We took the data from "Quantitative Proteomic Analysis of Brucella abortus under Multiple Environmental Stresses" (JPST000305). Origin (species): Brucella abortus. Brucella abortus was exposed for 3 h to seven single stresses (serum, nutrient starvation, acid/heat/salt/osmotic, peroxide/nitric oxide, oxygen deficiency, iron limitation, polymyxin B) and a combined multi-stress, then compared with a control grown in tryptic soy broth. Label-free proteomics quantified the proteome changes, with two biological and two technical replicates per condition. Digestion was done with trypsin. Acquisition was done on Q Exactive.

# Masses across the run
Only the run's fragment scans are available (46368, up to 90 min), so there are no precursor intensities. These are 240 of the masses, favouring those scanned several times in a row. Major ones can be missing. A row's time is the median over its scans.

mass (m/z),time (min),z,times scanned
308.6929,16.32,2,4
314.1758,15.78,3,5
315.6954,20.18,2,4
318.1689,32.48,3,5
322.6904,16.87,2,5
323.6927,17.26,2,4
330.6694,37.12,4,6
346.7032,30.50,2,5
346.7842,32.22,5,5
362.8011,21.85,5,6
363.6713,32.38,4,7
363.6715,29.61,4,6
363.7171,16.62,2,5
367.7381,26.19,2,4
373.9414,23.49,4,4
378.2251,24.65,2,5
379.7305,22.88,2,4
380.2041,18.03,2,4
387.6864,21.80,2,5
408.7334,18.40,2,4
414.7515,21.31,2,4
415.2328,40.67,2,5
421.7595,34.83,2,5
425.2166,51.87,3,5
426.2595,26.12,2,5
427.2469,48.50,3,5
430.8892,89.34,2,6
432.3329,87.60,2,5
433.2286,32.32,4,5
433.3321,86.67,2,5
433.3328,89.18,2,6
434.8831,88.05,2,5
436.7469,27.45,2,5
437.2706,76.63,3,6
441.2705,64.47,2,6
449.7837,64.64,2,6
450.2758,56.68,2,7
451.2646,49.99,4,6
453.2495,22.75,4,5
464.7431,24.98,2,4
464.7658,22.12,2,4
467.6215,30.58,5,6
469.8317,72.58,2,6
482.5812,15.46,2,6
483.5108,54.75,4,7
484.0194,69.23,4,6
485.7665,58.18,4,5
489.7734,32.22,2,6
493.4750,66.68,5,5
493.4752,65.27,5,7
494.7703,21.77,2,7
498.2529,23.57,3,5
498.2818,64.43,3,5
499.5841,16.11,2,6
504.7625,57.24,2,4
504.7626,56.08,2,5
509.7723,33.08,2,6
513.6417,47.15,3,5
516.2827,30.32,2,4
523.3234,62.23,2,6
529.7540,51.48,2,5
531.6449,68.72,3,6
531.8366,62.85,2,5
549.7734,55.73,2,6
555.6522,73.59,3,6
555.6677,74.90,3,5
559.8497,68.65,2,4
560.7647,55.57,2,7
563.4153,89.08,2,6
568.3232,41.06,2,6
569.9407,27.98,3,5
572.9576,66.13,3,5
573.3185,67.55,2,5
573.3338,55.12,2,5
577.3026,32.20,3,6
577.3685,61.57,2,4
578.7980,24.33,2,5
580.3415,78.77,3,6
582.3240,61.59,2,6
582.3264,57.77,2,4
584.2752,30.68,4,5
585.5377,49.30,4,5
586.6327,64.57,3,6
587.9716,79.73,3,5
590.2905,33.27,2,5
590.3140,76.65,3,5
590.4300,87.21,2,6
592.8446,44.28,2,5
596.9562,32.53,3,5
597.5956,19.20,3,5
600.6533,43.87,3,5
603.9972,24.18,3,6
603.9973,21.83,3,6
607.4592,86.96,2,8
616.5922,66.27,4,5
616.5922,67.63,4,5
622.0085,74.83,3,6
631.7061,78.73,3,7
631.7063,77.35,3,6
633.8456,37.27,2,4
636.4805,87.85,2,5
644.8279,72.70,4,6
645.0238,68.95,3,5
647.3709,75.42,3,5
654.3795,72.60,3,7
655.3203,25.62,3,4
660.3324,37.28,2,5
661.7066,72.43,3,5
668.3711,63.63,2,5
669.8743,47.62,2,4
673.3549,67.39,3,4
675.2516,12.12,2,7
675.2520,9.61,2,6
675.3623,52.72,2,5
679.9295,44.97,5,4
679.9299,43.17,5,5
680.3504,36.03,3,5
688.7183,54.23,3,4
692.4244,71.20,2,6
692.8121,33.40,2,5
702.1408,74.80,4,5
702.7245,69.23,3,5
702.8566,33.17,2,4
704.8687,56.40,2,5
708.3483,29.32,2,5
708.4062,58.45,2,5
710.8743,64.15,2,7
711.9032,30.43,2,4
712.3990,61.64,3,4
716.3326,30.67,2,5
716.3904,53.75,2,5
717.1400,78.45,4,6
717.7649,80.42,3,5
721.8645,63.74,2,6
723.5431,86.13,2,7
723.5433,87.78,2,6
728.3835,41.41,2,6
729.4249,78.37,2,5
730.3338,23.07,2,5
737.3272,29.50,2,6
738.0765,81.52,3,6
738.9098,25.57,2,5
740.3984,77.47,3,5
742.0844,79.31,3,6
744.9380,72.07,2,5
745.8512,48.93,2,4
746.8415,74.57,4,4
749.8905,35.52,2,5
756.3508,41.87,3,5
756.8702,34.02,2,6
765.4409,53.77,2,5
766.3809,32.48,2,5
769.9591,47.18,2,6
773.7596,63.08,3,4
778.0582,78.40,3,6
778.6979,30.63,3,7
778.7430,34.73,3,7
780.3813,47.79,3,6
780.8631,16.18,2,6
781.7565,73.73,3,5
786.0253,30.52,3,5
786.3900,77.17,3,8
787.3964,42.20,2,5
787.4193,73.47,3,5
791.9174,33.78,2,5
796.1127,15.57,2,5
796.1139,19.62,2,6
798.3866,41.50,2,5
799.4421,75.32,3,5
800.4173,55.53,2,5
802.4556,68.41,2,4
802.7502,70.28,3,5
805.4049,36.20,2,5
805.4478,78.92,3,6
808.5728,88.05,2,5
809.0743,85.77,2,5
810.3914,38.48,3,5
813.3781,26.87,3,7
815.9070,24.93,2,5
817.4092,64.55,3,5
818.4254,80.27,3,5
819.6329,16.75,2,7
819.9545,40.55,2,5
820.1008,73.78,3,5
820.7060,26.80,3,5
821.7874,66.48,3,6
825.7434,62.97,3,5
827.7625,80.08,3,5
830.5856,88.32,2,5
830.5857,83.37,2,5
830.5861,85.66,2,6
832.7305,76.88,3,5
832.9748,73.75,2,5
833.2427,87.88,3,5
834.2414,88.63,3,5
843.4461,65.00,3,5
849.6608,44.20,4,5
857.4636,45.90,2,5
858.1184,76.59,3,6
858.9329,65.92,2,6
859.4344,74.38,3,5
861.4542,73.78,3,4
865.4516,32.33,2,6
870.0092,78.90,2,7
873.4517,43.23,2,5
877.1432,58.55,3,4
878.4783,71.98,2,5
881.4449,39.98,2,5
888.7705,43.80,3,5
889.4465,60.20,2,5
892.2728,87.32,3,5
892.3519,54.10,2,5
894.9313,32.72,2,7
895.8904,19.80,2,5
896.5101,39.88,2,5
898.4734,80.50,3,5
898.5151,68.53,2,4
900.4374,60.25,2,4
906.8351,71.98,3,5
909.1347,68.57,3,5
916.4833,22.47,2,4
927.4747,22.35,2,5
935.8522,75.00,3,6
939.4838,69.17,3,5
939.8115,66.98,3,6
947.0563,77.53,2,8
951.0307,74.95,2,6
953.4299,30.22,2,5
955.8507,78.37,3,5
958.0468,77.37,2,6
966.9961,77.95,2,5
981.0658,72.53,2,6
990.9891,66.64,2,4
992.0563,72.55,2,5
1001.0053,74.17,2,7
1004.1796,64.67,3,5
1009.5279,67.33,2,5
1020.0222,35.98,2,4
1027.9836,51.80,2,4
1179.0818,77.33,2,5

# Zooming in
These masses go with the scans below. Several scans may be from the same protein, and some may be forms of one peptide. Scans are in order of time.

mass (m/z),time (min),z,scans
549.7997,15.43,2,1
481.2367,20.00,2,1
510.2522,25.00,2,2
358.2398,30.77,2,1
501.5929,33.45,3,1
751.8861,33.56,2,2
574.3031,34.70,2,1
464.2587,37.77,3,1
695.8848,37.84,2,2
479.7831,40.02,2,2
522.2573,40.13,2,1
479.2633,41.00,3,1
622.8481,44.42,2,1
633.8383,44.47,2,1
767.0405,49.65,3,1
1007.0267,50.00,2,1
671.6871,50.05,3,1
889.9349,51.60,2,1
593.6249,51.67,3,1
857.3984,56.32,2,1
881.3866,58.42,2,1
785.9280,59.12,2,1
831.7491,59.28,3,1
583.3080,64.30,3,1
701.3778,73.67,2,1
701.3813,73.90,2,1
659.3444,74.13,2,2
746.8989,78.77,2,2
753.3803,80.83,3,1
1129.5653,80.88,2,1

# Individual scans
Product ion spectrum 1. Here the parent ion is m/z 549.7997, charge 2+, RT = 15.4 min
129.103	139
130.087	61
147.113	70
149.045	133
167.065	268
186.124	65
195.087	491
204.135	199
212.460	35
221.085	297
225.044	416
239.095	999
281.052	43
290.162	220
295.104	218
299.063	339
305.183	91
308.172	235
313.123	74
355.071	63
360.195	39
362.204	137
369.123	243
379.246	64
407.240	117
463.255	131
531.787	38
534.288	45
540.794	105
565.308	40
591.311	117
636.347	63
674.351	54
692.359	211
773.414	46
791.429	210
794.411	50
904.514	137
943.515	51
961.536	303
Annotation:
y1-H2O+: 129.103
y1-NH3+: 130.087
y1+: 147.113
y2-H2O+: 186.124
b2+: 195.087
y2+: 204.135
b3-H2O+: 290.162
y3+: 305.183
b3+: 308.172
b8-H2O++: 360.195
y4+: 362.204
a4+: 379.246
b4+: 407.240
y5+: 463.255
y6+: 534.288
prec-H2O++: 540.794
b6+: 565.308
y7+: 591.311
b7+: 636.347
y8-H2O+: 674.351
y8+: 692.359
y9-H2O+: 773.414
y9+: 791.429
b9+: 794.411
y10+: 904.514
y11-H2O+: 943.515
y11+: 961.536
Shortlist:
#1 HGLVTGATGTGK	near certain
Protein: Helicase HerA-like C-terminal domain-containing protein (BruAb1_0585, Q57EH1)

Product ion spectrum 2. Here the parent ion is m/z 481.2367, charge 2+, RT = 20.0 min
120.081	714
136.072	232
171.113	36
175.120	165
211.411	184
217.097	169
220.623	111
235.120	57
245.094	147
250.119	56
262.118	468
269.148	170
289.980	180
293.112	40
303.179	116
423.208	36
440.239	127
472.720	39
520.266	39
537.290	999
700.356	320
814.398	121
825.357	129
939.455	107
Annotation:
immonium F: 120.081
y1+: 175.120
int(PH): 235.120
b2-NH3+: 245.094
b2+: 262.118
y4++: 269.148
y2+: 303.179
y3-NH3+: 423.208
y3+: 440.239
prec-NH3++: 472.720
y4-NH3+: 520.266
y4+: 537.290
y5+: 700.356
y6+: 814.398
Shortlist:
#1 FNYPHQR	near certain
Protein: D-amino acid oxidase family protein (BruAb2_0462, Q578Q0)

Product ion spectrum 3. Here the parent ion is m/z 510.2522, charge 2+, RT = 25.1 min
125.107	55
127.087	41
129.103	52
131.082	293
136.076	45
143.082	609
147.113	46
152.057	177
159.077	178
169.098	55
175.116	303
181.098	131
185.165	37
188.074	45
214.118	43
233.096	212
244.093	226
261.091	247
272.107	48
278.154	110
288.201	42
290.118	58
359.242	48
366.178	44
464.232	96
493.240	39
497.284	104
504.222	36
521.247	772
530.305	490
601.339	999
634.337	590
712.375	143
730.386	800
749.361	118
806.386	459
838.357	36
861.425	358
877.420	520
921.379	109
Annotation:
b2+: 143.082
y1+: 175.116
b3+: 214.118
int(TM): 233.096
int(AGD): 244.093
y7-H2O++: 366.178
y4+: 464.232
y5-NH3+: 504.222
y5+: 521.247
y6+: 634.337
y7+: 749.361
y8+: 806.386
y9+: 877.420
Shortlist:
#1 AAAGDLGGTMR	near certain
Protein: CTP synthase (pyrG, Q57D05)
Likely interfering peptide: SAMEAGNALR (2+, m/z 510.25): b2+ 159.077, y2+ 288.201, b3+ 290.118, y3+ 359.242, y5+ 530.305, y6+ 601.339, y7+ 730.386, y8+ 861.425

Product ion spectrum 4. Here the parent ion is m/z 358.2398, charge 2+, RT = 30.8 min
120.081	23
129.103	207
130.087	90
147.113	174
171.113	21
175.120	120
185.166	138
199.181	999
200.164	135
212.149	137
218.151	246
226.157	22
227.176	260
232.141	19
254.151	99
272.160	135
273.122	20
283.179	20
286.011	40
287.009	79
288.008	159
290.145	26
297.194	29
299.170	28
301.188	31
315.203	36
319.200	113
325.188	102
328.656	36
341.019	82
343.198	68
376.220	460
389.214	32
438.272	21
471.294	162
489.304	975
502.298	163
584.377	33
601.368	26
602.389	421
Annotation:
y1-H2O+: 129.103
y1-NH3+: 130.087
y1+: 147.113
int(IG): 171.113
a2+: 199.181
y2+: 218.151
b2+: 227.176
int(IGT-H2O): 254.151
int(IGT): 272.160
y3-H2O+: 301.188
y3+: 319.200
int(IGTA): 343.198
y4+: 376.220
y5-H2O+: 471.294
y5+: 489.304
y6-H2O+: 584.377
y6+: 602.389
Shortlist:
#1 LLIGTAK	near certain
Protein: D-amino acid oxidase family protein (BruAb2_0462, Q578Q0)

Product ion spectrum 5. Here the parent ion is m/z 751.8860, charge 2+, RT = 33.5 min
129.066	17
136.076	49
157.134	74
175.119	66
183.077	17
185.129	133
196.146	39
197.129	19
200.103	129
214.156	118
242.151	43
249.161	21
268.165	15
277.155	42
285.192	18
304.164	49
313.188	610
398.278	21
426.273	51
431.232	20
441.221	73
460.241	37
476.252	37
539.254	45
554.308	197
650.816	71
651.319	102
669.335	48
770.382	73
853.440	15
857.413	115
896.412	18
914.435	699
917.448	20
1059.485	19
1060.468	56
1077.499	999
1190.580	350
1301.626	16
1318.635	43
Annotation:
immonium Y: 136.076
a2+: 157.134
y1+: 175.119
b2+: 185.129
int(AQ): 200.103
int(QI-CO): 214.156
int(QI): 242.151
int(IY-CO): 249.161
int(IY): 277.155
a3+: 285.192
y2+: 304.164
b3+: 313.188
a4+: 398.278
b4+: 426.273
y3+: 441.221
int(AQIY): 476.252
y9++: 539.254
y4+: 554.308
y11-H2O++: 650.816
y5-H2O+: 651.319
y5+: 669.335
y6+: 770.382
y7+: 857.413
y8+: 914.435
y9-H2O+: 1059.485
y9-NH3+: 1060.468
y9+: 1077.499
y10+: 1190.580
y11-NH3+: 1301.626
y11+: 1318.635
Shortlist:
#1 IAQIYGSTDIHER	near certain
Protein: CTP synthase (pyrG, Q57D05)

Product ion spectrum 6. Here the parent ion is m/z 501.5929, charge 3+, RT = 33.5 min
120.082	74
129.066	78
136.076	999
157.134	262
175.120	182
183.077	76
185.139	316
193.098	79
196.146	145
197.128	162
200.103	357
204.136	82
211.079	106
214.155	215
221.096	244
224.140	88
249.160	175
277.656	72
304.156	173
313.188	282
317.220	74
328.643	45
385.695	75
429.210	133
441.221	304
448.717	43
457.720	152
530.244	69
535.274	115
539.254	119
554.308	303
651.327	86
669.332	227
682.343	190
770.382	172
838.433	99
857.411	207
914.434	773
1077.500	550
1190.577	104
The same neutral mass as scan 5, in a different charge state and at about the same time. Shared peaks include that scan's y4+, y5+, y6+, y7+, y8+, y9+, y9++ and y10+.
Annotation:
immonium Y: 136.076
a2+: 157.134
y1+: 175.120
int(AQ): 200.103
y4++: 277.656
b3+: 313.188
y6++: 385.695
y7++: 429.210
y3+: 441.221
y8-H2O++: 448.717
y8++: 457.720
y9-H2O++: 530.244
y9++: 539.254
y4+: 554.308
y5-H2O+: 651.327
y5+: 669.332
y6+: 770.382
y7+: 857.411
y8+: 914.434
y9+: 1077.500
y10+: 1190.577
Shortlist:
#1 IAQIYGSTDIHER	near certain
Protein: CTP synthase (pyrG, Q57D05)

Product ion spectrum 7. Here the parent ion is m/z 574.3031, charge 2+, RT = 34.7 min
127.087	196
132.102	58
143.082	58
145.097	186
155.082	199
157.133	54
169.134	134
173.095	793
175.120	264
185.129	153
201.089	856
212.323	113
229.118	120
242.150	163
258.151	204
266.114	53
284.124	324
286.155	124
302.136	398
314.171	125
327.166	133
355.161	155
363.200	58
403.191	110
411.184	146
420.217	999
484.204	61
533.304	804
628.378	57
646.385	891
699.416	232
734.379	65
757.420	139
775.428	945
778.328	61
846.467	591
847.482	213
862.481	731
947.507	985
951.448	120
Annotation:
a2+: 173.095
y1+: 175.120
b2+: 201.089
y5-H2O++: 258.151
b3-H2O+: 284.124
b3+: 302.136
int(AEL): 314.171
b4-H2O+: 355.161
y3+: 363.200
y4-NH3+: 403.191
y4+: 420.217
b5-H2O+: 484.204
y5+: 533.304
y6-H2O+: 628.378
y6+: 646.385
y7-H2O+: 757.420
y7+: 775.428
y8+: 846.467
y9+: 947.507
Shortlist:
#1 AETAELLGTSR	near certain
Protein: D-amino acid oxidase family protein (BruAb2_0462, Q578Q0)

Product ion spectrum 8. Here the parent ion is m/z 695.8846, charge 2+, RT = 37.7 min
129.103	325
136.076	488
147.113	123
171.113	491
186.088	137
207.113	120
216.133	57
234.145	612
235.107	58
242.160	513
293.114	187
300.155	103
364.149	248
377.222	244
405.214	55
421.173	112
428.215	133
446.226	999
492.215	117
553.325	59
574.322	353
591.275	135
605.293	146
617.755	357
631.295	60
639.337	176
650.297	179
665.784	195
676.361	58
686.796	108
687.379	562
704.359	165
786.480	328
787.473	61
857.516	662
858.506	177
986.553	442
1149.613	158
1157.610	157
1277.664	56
Annotation:
y1-H2O+: 129.103
immonium Y: 136.076
y1+: 147.113
b2+: 171.113
int(AY-CO): 207.113
y2-H2O+: 216.133
y2+: 234.145
int(AY): 235.107
int(YE): 293.114
int(EAV): 300.155
int(AYE): 364.149
a4+: 377.222
b4+: 405.214
int(GAYE): 421.173
y4-H2O+: 428.215
y4+: 446.226
y5+: 574.322
b6+: 605.293
y12++: 639.337
prec-NH3++: 687.379
b7+: 704.359
y7+: 786.480
y8+: 857.516
y9+: 986.553
y10+: 1149.613
b11+: 1157.610
y12+: 1277.664
Shortlist:
#1 LGAYEAVLKPDSK	near certain
Protein: CTP synthase (pyrG, Q57D05)

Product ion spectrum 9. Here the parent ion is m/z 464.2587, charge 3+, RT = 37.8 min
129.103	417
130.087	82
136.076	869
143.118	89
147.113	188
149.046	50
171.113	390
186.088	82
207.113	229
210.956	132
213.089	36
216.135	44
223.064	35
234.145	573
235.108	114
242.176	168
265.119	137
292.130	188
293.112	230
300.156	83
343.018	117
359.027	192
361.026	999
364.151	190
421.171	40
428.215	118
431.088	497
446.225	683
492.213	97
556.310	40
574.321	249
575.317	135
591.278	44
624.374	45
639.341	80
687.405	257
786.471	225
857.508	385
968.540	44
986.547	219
The same neutral mass as scan 8, in a different charge state and at about the same time. Shared peaks include that scan's y1+, y2+, y4+, y5+, y7+, y8+, y9+ and y12++.
Annotation:
y1-H2O+: 129.103
y1-NH3+: 130.087
immonium Y: 136.076
a2+: 143.118
y1+: 147.113
b2+: 171.113
int(AY-CO): 207.113
int(PD): 213.089
y2-H2O+: 216.135
y2+: 234.145
int(AY): 235.108
int(YE-CO): 265.119
int(GAY): 292.130
int(YE): 293.112
int(EAV): 300.156
int(AYE): 364.151
int(GAYE): 421.171
y4-H2O+: 428.215
y4+: 446.225
y5-H2O+: 556.310
y5+: 574.321
y10++: 575.317
y12++: 639.341
y6+: 687.405
y7+: 786.471
y8+: 857.508
y9-H2O+: 968.540
y9+: 986.547
Shortlist:
#1 LGAYEAVLKPDSK	near certain
Protein: CTP synthase (pyrG, Q57D05)

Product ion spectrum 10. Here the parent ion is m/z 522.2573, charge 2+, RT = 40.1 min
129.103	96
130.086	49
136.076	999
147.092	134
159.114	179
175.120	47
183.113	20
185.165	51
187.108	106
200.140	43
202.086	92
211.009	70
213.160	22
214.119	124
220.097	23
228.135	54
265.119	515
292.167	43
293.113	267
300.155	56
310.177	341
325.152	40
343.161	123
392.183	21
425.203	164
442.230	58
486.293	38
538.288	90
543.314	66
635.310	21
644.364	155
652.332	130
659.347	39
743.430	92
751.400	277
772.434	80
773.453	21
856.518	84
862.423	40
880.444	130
Annotation:
y1-H2O+: 129.103
y1-NH3+: 130.086
immonium Y: 136.076
int(NI-CO): 200.140
int(VN): 214.119
int(NI): 228.135
a2+: 265.119
y2-H2O+: 292.167
b2+: 293.113
y2+: 310.177
int(EVN-H2O): 325.152
int(EVN): 343.161
b3+: 392.183
y3+: 425.203
int(VNID): 442.230
y4+: 538.288
y5-NH3+: 635.310
y5+: 652.332
y6+: 751.400
y7+: 880.444
Shortlist:
#1 YEVNIDYK	near certain
Protein: CTP synthase (pyrG, Q57D05)
Likely interfering peptide: SVIVTGPELK (2+, m/z 521.81): b2+ 187.108, y4+ 486.293, y5+ 543.314, y6+ 644.364, y7+ 743.430, y8+ 856.518

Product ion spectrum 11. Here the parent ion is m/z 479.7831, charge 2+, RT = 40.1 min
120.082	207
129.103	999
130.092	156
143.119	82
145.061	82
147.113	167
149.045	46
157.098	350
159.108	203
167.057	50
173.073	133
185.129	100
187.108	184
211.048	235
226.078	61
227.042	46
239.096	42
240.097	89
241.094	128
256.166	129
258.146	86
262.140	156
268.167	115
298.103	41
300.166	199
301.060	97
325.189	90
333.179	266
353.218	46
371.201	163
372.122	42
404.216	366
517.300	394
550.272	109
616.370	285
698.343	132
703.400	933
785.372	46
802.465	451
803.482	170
Annotation:
a2+: 129.103
y1+: 147.113
b2+: 157.098
int(LA): 185.129
int(VS): 187.108
b3+: 256.166
y2+: 262.140
b4-H2O+: 325.189
y3+: 333.179
y4+: 404.216
y5+: 517.300
y6+: 616.370
y7+: 703.400
y8+: 802.465
Shortlist:
#1 GVVSVLAADK	near certain
Protein: Helicase HerA-like C-terminal domain-containing protein (BruAb1_0585, Q57EH1)

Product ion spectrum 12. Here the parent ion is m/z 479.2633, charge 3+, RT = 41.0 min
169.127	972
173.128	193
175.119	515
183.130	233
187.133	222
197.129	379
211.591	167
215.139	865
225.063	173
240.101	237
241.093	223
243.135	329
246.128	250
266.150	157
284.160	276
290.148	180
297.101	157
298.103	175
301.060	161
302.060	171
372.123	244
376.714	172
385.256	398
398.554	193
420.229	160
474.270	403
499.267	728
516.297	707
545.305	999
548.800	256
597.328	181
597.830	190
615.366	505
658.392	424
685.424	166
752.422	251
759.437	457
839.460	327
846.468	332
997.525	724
Annotation:
y1+: 175.119
int(PV): 197.129
a2+: 215.139
b2+: 243.135
int(PVS-H2O): 266.150
int(PVS): 284.160
y6++: 376.714
y3+: 385.256
y11+++: 398.554
y7++: 420.229
y9++: 499.267
y4+: 516.297
y10++: 548.800
b6+: 597.328
y5+: 615.366
y6+: 752.422
y7+: 839.460
y9+: 997.525
Shortlist:
#1 LEPVSASHVMPIR	near certain
Protein: D-amino acid oxidase family protein (BruAb2_0462, Q578Q0)

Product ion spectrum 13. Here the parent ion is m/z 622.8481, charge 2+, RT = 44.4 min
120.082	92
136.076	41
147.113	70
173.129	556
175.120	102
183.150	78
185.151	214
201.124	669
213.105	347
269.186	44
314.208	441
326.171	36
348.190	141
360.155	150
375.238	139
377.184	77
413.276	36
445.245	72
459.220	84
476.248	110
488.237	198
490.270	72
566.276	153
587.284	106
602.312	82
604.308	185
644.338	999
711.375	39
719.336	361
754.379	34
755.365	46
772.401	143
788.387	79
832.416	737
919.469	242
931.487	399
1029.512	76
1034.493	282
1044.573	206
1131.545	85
Annotation:
y1+: 147.113
a2+: 173.129
b2+: 201.124
b3+: 314.208
y4+: 348.190
b4+: 413.276
y5-NH3+: 459.220
y5+: 476.248
y6-NH3+: 587.284
y6+: 604.308
y7+: 719.336
y8+: 832.416
y9+: 931.487
y10+: 1044.573
Shortlist:
#1 SLLVLDQQGGSK	near certain
Protein: Helicase HerA-like C-terminal domain-containing protein (BruAb1_0585, Q57EH1)
Likely interfering peptide: LPDFQPGDTVR (2+, m/z 622.82): y1+ 175.120, b3+ 326.171, y3+ 375.238, y6+ 644.338, y7+ 772.401, y8+ 919.469, y9+ 1034.493, y10+ 1131.545

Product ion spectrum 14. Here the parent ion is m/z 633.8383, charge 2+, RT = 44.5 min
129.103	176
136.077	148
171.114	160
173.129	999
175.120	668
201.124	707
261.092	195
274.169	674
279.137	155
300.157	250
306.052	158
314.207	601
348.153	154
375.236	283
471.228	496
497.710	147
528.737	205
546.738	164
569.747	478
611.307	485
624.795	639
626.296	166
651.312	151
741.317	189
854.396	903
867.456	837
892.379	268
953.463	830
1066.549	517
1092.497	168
Annotation:
y1-H2O+: 129.103
a2+: 173.129
b2+: 201.124
b3+: 314.207
y7+: 741.317
y8+: 854.396
y9+: 953.463
y10+: 1066.549
Shortlist:
#1 SLLVLDQQGGSK with a sodium ion in place of a proton (+21.982 Da) (unlocalised)	toss-up
Protein: Helicase HerA-like C-terminal domain-containing protein (BruAb1_0585, Q57EH1), if the peptide is right

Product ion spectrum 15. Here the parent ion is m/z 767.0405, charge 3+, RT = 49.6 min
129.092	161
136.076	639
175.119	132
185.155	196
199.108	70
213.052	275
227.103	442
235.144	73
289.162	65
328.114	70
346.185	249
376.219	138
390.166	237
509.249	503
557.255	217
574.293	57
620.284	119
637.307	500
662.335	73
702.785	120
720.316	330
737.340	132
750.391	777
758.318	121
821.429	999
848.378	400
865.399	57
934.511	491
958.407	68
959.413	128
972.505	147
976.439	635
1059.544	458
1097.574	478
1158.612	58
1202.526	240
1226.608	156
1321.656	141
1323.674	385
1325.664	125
Annotation:
immonium Y: 136.076
y1+: 175.119
int(PE-CO): 199.108
int(PE): 227.103
y2+: 289.162
int(PDD): 328.114
y3+: 346.185
int(PEY): 390.166
y4+: 509.249
b5+: 557.255
y5-NH3+: 620.284
y5+: 637.307
y11++: 662.335
b6+: 720.316
y6+: 750.391
y7+: 821.429
b7+: 848.378
y8+: 934.511
b8-NH3+: 959.413
b8+: 976.439
y9+: 1097.574
b10+: 1202.526
y10+: 1226.608
y11+: 1323.674
Shortlist:
#1 KPDDTYQQPEYLALQYGNR	near certain
Protein: Helicase HerA-like C-terminal domain-containing protein (BruAb1_0585, Q57EH1)

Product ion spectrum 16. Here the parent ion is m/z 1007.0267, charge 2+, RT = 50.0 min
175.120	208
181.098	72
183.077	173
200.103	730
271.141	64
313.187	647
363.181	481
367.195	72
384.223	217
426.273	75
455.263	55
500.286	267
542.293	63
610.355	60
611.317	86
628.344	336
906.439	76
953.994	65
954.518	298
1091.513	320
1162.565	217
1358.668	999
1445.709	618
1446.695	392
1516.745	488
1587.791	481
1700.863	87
Annotation:
y1+: 175.120
b2-NH3+: 183.077
b2+: 200.103
b3+: 313.187
b4+: 426.273
y4+: 500.286
y5-NH3+: 611.317
y5+: 628.344
y7+: 906.439
y9+: 1091.513
y10+: 1162.565
y12+: 1358.668
y13+: 1445.709
y14+: 1516.745
y15+: 1587.791
y16+: 1700.863
Shortlist:
#1 AQIIAASPVAGQYDQPLDR	near certain
Protein: Helicase HerA-like C-terminal domain-containing protein (BruAb1_0585, Q57EH1)

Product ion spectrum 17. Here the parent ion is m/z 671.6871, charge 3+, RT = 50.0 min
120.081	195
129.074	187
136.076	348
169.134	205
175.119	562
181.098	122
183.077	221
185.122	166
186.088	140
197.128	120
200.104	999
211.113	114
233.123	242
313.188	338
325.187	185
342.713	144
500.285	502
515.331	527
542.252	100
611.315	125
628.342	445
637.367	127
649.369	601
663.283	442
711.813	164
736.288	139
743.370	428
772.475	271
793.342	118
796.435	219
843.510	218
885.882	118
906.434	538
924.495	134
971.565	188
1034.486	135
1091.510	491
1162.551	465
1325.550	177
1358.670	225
The same neutral mass as scan 16, in a different charge state and at about the same time. Recurring here: that scan's b3+, y1+, y4+, y5+, y7+, y9+, y10+ and y12+.
Annotation:
immonium Y: 136.076
int(PV-CO): 169.134
y1+: 175.119
b2-NH3+: 183.077
int(GQ): 186.088
int(PV): 197.128
b2+: 200.104
b3+: 313.188
int(PVAG): 325.187
y4+: 500.285
y5-NH3+: 611.315
y5+: 628.342
b7-H2O+: 637.367
y6+: 743.370
y7+: 906.434
y8+: 1034.486
y9+: 1091.510
y10+: 1162.551
y12+: 1358.670
Shortlist:
#1 AQIIAASPVAGQYDQPLDR	near certain
Protein: Helicase HerA-like C-terminal domain-containing protein (BruAb1_0585, Q57EH1)
Likely interfering peptide: MESHNHPSYIEPYQGAATGVGGILR (4+, m/z 671.83): y5+ 515.331, b6+ 736.288, y8+ 772.475, y9+ 843.510, y11+ 971.565

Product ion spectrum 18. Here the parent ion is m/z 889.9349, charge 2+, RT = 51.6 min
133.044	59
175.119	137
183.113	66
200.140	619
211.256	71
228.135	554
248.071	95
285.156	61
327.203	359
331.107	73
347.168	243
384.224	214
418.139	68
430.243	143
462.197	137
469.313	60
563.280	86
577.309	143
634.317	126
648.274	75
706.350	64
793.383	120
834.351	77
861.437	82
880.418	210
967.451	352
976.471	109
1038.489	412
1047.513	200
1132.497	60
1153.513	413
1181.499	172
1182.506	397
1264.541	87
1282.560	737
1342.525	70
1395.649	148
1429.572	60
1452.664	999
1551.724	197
Annotation:
y1+: 175.119
a2+: 200.140
b2+: 228.135
b3+: 327.203
b4+: 384.224
y4+: 430.243
y5+: 577.309
y6+: 706.350
y7+: 793.383
y8+: 880.418
y9+: 967.451
y10+: 1038.489
y11+: 1153.513
y12-H2O+: 1264.541
y12+: 1282.560
y13+: 1395.649
y14+: 1452.664
y15+: 1551.724
Shortlist:
#1 NLVGIEDASSSEFGPTR	near certain
Protein: CTP synthase (pyrG, Q57D05)

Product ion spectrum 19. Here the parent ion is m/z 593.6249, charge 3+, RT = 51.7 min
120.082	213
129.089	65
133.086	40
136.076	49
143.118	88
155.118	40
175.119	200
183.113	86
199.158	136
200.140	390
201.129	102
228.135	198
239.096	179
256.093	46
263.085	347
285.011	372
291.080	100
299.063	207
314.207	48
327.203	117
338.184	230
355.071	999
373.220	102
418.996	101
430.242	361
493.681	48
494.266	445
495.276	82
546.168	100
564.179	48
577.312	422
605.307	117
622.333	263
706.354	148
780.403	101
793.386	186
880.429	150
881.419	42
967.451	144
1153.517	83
The same neutral mass as scan 18, in a different charge state and at about the same time. Recurring here: scan 18's b3+, y1+, y4+, y5+, y6+, y7+, y9+ and y11+.
Annotation:
immonium F: 120.082
y1+: 175.119
a2+: 200.140
b2+: 228.135
b3+: 327.203
y3+: 373.220
y4+: 430.242
y5+: 577.312
y6+: 706.354
y7+: 793.386
y9+: 967.451
y11+: 1153.517
Shortlist:
#1 NLVGIEDASSSEFGPTR	near certain
Protein: CTP synthase (pyrG, Q57D05)

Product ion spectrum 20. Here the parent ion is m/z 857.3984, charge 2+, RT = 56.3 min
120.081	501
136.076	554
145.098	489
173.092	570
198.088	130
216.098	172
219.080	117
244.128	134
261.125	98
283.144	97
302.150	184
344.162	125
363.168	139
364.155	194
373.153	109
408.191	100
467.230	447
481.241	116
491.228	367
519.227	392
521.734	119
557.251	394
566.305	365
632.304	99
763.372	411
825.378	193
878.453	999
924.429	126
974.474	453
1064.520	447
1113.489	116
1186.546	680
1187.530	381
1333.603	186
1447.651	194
Annotation:
immonium F: 120.081
a2+: 145.098
b2+: 173.092
b3+: 244.128
y3-H2O+: 363.168
y3-NH3+: 364.155
b7+: 763.372
b9+: 974.474
b11+: 1186.546
b12+: 1333.603
b13+: 1447.651
Shortlist:
#1 TAADTFRPNPDFNTF	near certain
Protein: Helicase HerA-like C-terminal domain-containing protein (BruAb1_0585, Q57EH1)

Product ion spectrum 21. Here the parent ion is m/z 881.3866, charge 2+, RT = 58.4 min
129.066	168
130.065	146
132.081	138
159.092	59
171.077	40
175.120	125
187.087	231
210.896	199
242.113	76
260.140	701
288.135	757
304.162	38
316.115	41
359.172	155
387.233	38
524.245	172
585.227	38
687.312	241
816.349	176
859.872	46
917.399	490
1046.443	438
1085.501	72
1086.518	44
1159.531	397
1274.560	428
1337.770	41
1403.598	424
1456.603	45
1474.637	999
Annotation:
immonium W: 159.092
y1+: 175.120
a2+: 260.140
b2+: 288.135
y2+: 304.162
int(AED): 316.115
b3+: 359.172
y4+: 524.245
b5-H2O+: 585.227
y5+: 687.312
y6+: 816.349
y7+: 917.399
y8+: 1046.443
y9+: 1159.531
y10+: 1274.560
y11+: 1403.598
y12+: 1474.637
Shortlist:
#1 TWAEDLETEYGYER	near certain
Protein: D-amino acid oxidase family protein (BruAb2_0462, Q578Q0)

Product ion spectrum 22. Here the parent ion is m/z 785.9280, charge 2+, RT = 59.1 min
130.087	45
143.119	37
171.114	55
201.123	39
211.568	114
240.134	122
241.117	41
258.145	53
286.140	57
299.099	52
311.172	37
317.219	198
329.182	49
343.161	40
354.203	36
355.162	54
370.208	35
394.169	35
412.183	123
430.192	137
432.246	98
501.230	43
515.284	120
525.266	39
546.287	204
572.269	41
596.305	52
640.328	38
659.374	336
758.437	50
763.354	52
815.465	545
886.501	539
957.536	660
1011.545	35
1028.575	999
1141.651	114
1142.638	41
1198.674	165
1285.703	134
Annotation:
y1-NH3+: 130.087
int(GI-CO): 143.119
int(GI): 171.114
int(LS): 201.123
a3+: 258.145
b3+: 286.140
y3+: 317.219
int(SGIA): 329.182
int(LND): 343.161
b4-H2O+: 355.162
b5-H2O+: 412.183
b5+: 430.192
y4+: 432.246
b6-H2O+: 525.266
y5+: 546.287
b7-H2O+: 596.305
y6+: 659.374
y7+: 758.437
y8+: 815.465
y9+: 886.501
y10+: 957.536
y11-NH3+: 1011.545
y11+: 1028.575
y12+: 1141.651
y13+: 1198.674
y14+: 1285.703
Shortlist:
#1 GDLSGIAAAGVLNDGLK	near certain
Protein: Helicase HerA-like C-terminal domain-containing protein (BruAb1_0585, Q57EH1)

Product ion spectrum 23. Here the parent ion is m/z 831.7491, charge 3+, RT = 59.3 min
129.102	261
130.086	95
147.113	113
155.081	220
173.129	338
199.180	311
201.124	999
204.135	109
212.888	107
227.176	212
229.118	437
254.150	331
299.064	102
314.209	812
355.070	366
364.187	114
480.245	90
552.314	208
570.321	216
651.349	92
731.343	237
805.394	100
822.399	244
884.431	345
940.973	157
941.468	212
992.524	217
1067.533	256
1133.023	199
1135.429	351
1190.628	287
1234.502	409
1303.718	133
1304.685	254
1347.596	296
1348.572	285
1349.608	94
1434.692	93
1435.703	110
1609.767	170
Annotation:
y1-H2O+: 129.102
y1-NH3+: 130.086
y1+: 147.113
a2+: 201.124
y2+: 204.135
b2+: 229.118
int(PGV): 254.150
y6+: 651.349
y16++: 805.394
y18++: 884.431
y19++: 940.973
b10+: 941.468
y22++: 1067.533
y16+: 1609.767
Shortlist:
#1 EVMPGVISAGGYSGHGVMLANYVGK	very likely
Protein: D-amino acid oxidase family protein (BruAb2_0462, Q578Q0)

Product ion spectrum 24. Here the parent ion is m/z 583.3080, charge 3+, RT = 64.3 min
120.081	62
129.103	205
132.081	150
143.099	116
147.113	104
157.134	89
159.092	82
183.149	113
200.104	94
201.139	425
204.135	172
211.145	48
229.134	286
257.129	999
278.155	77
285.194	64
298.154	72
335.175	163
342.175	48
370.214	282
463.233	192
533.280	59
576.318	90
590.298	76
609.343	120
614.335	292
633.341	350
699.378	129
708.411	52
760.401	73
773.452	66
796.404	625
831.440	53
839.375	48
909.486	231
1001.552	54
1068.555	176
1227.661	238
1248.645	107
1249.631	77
Annotation: none made
Shortlist: unknown

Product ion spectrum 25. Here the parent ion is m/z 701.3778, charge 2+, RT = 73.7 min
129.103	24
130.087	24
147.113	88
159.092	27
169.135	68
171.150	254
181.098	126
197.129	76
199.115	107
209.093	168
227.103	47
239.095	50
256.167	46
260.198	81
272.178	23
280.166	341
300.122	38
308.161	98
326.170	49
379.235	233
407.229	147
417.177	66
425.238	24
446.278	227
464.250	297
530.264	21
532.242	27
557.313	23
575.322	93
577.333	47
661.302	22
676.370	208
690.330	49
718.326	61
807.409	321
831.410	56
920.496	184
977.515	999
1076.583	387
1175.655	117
Annotation:
y1-H2O+: 129.103
y1-NH3+: 130.087
y1+: 147.113
immonium W: 159.092
int(PV-CO): 169.135
int(PV): 197.129
b2-H2O+: 209.093
b2+: 227.103
int(VVG): 256.167
y2+: 260.198
b3-H2O+: 308.161
b3+: 326.170
b4-H2O+: 407.229
int(TEW): 417.177
b4+: 425.238
y3+: 446.278
b5-H2O+: 464.250
int(TEWL): 530.264
y4-H2O+: 557.313
y4+: 575.322
b6-H2O+: 577.333
y5+: 676.370
y6+: 807.409
y7+: 920.496
y8+: 977.515
y9+: 1076.583
y10+: 1175.655
Shortlist:
#1 EPVVGLMTEWLK	near certain
Protein: CTP synthase (pyrG, Q57D05)

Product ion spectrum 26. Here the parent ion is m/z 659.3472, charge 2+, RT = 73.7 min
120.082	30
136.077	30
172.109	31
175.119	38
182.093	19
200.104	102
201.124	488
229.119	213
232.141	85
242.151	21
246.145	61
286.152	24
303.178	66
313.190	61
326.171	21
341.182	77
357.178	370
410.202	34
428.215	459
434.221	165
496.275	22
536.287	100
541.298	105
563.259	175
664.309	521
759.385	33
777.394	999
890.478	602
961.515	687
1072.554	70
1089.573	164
Annotation:
int(QA-CO): 172.109
y1+: 175.119
int(QA): 200.104
a2+: 201.124
b2+: 229.119
y2+: 232.141
int(LQ): 242.151
y3-NH3+: 286.152
y3+: 303.178
int(LQA): 313.190
b3+: 357.178
b4-H2O+: 410.202
b4+: 428.215
y4+: 434.221
y10-H2O++: 536.287
b5+: 541.298
y5+: 563.259
y6+: 664.309
y7-H2O+: 759.385
y7+: 777.394
y8+: 890.478
y9+: 961.515
y10-NH3+: 1072.554
y10+: 1089.573
Shortlist:
#1 DLQAILTEMAGR	near certain
Protein: Helicase HerA-like C-terminal domain-containing protein (BruAb1_0585, Q57EH1)

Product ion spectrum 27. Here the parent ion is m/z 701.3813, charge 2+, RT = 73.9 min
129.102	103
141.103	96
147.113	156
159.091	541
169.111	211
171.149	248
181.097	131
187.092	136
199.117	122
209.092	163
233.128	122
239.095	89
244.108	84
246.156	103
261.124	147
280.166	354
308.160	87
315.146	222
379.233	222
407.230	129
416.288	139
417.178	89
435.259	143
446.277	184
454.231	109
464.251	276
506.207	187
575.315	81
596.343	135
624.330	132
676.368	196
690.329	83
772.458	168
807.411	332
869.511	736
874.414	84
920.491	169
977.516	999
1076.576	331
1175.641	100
Same precursor as scan 25 and at about the same time. Recurring here: that scan's y3+, y4+, y5+, y6+, y7+, y8+, y9+ and y10+.
Annotation:
y1-H2O+: 129.102
y1+: 147.113
immonium W: 159.091
b2-H2O+: 209.092
b3-H2O+: 308.160
b4-H2O+: 407.230
int(TEW): 417.178
y3+: 446.277
b5-H2O+: 464.251
y4+: 575.315
y5+: 676.368
y6+: 807.411
y7+: 920.491
y8+: 977.516
y9+: 1076.576
y10+: 1175.641
Shortlist:
#1 EPVVGLMTEWLK	near certain
Protein: CTP synthase (pyrG, Q57D05)
Likely interfering peptide: AGWVEAPYMNLPAGLDGIVK (3+, m/z 701.03): b3+ 315.146, y4+ 416.288, y8+ 772.458, y9+ 869.511, b8+ 874.414

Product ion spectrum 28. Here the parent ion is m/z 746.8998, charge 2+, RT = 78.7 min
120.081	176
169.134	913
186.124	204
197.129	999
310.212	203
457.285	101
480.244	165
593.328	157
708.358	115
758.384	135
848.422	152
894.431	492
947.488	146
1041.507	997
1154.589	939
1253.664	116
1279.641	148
Annotation:
immonium F: 120.081
int(PV-CO): 169.134
int(PV): 197.129
int(PVI): 310.212
y4+: 480.244
y5+: 593.328
y6+: 708.358
int(PVIFWD): 758.384
y7+: 894.431
y8+: 1041.507
y9+: 1154.589
y10+: 1253.664
Shortlist:
#1 AAPVIFWDIFGEK	near certain
Protein: Helicase HerA-like C-terminal domain-containing protein (BruAb1_0585, Q57EH1)

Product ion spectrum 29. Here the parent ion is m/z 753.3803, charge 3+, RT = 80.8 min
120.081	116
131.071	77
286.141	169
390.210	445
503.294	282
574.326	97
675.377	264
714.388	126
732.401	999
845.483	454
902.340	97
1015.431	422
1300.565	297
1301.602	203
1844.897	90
Annotation:
int(LGD): 286.141
y4+: 390.210
y5+: 503.294
y6+: 574.326
y7+: 675.377
y8-H2O+: 714.388
y8+: 732.401
y9+: 845.483
b10+: 902.340
b11+: 1015.431
b14+: 1300.565
Shortlist:
#1 TGQEEEGGGGLLGDIIGTALGTGR	very likely
Protein: Helicase HerA-like C-terminal domain-containing protein (BruAb1_0585, Q57EH1)

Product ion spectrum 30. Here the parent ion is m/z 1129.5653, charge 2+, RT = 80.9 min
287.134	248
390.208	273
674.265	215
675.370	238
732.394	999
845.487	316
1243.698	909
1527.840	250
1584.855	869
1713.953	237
The same neutral mass as scan 29, in a different charge state and at about the same time. Shared peaks include scan 29's y4+, y7+, y8+ and y9+.
Annotation:
b3+: 287.134
y4+: 390.208
b6+: 674.265
y7+: 675.370
y8+: 732.394
y9+: 845.487
y13+: 1243.698
y17+: 1527.840
y18+: 1584.855
Shortlist:
#1 TGQEEEGGGGLLGDIIGTALGTGR	very likely
Protein: Helicase HerA-like C-terminal domain-containing protein (BruAb1_0585, Q57EH1)

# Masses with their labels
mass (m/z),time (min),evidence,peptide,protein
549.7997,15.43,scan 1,HGLVTGATGTGK,Helicase HerA-like C-terminal domain-containing protein (Q57EH1)
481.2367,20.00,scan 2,FNYPHQR,D-amino acid oxidase family protein (Q578Q0)
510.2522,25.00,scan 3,AAAGDLGGTMR,pyrG
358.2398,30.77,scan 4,LLIGTAK,D-amino acid oxidase family protein (Q578Q0)
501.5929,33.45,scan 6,IAQIYGSTDIHER,pyrG
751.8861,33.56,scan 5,IAQIYGSTDIHER,pyrG
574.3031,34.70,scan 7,AETAELLGTSR,D-amino acid oxidase family protein (Q578Q0)
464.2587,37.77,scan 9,LGAYEAVLKPDSK,pyrG
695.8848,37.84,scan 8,LGAYEAVLKPDSK,pyrG
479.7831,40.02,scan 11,GVVSVLAADK,Helicase HerA-like C-terminal domain-containing protein (Q57EH1)
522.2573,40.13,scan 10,YEVNIDYK,pyrG
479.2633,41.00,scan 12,LEPVSASHVMPIR,D-amino acid oxidase family protein (Q578Q0)
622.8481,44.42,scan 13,SLLVLDQQGGSK,Helicase HerA-like C-terminal domain-containing protein (Q57EH1)
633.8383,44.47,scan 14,SLLVLDQQGGSK with a sodium ion in place of a proton (+21.982 Da); the site is not settled (only a guess),"Helicase HerA-like C-terminal domain-containing protein (Q57EH1), if the peptide is right"
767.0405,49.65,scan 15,KPDDTYQQPEYLALQYGNR,Helicase HerA-like C-terminal domain-containing protein (Q57EH1)
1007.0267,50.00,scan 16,AQIIAASPVAGQYDQPLDR,Helicase HerA-like C-terminal domain-containing protein (Q57EH1)
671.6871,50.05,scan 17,AQIIAASPVAGQYDQPLDR,Helicase HerA-like C-terminal domain-containing protein (Q57EH1)
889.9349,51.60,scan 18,NLVGIEDASSSEFGPTR,pyrG
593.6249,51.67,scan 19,NLVGIEDASSSEFGPTR,pyrG
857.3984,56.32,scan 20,TAADTFRPNPDFNTF,Helicase HerA-like C-terminal domain-containing protein (Q57EH1)
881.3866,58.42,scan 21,TWAEDLETEYGYER,D-amino acid oxidase family protein (Q578Q0)
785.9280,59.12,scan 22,GDLSGIAAAGVLNDGLK,Helicase HerA-like C-terminal domain-containing protein (Q57EH1)
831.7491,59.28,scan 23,EVMPGVISAGGYSGHGVMLANYVGK,D-amino acid oxidase family protein (Q578Q0)
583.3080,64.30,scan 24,unknown,-
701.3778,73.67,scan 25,EPVVGLMTEWLK,pyrG
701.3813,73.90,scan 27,EPVVGLMTEWLK,pyrG
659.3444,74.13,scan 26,DLQAILTEMAGR,Helicase HerA-like C-terminal domain-containing protein (Q57EH1)
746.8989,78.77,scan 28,AAPVIFWDIFGEK,Helicase HerA-like C-terminal domain-containing protein (Q57EH1)
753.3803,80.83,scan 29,TGQEEEGGGGLLGDIIGTALGTGR,Helicase HerA-like C-terminal domain-containing protein (Q57EH1)
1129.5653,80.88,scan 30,TGQEEEGGGGLLGDIIGTALGTGR,Helicase HerA-like C-terminal domain-containing protein (Q57EH1)

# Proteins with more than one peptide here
- Scans 1, 11, 13, 15, 16, 17, 20, 22, 26, 28, 29 and 30: 10 peptides of Helicase HerA-like C-terminal domain-containing protein (BruAb1_0585, Q57EH1). These scans cover residues 14-44, 69-85, 100-112, 161-172, 194-205, 226-235, 344-358, 404-422 and 443-466 of its 503 residues. Scan 14 may belong here too.
- Scans 2, 4, 7, 12, 21 and 23: 6 peptides of D-amino acid oxidase family protein (BruAb2_0462, Q578Q0). These scans cover residues 84-97, 153-159, 164-174, 192-198, 248-260 and 356-380 of its 428 residues.
- Scans 3, 5, 6, 8, 9, 10, 18, 19, 25 and 27: 6 peptides of CTP synthase (pyrG, Q57D05). These scans cover residues 393-421, 429-465 and 470-477 of its 542 residues.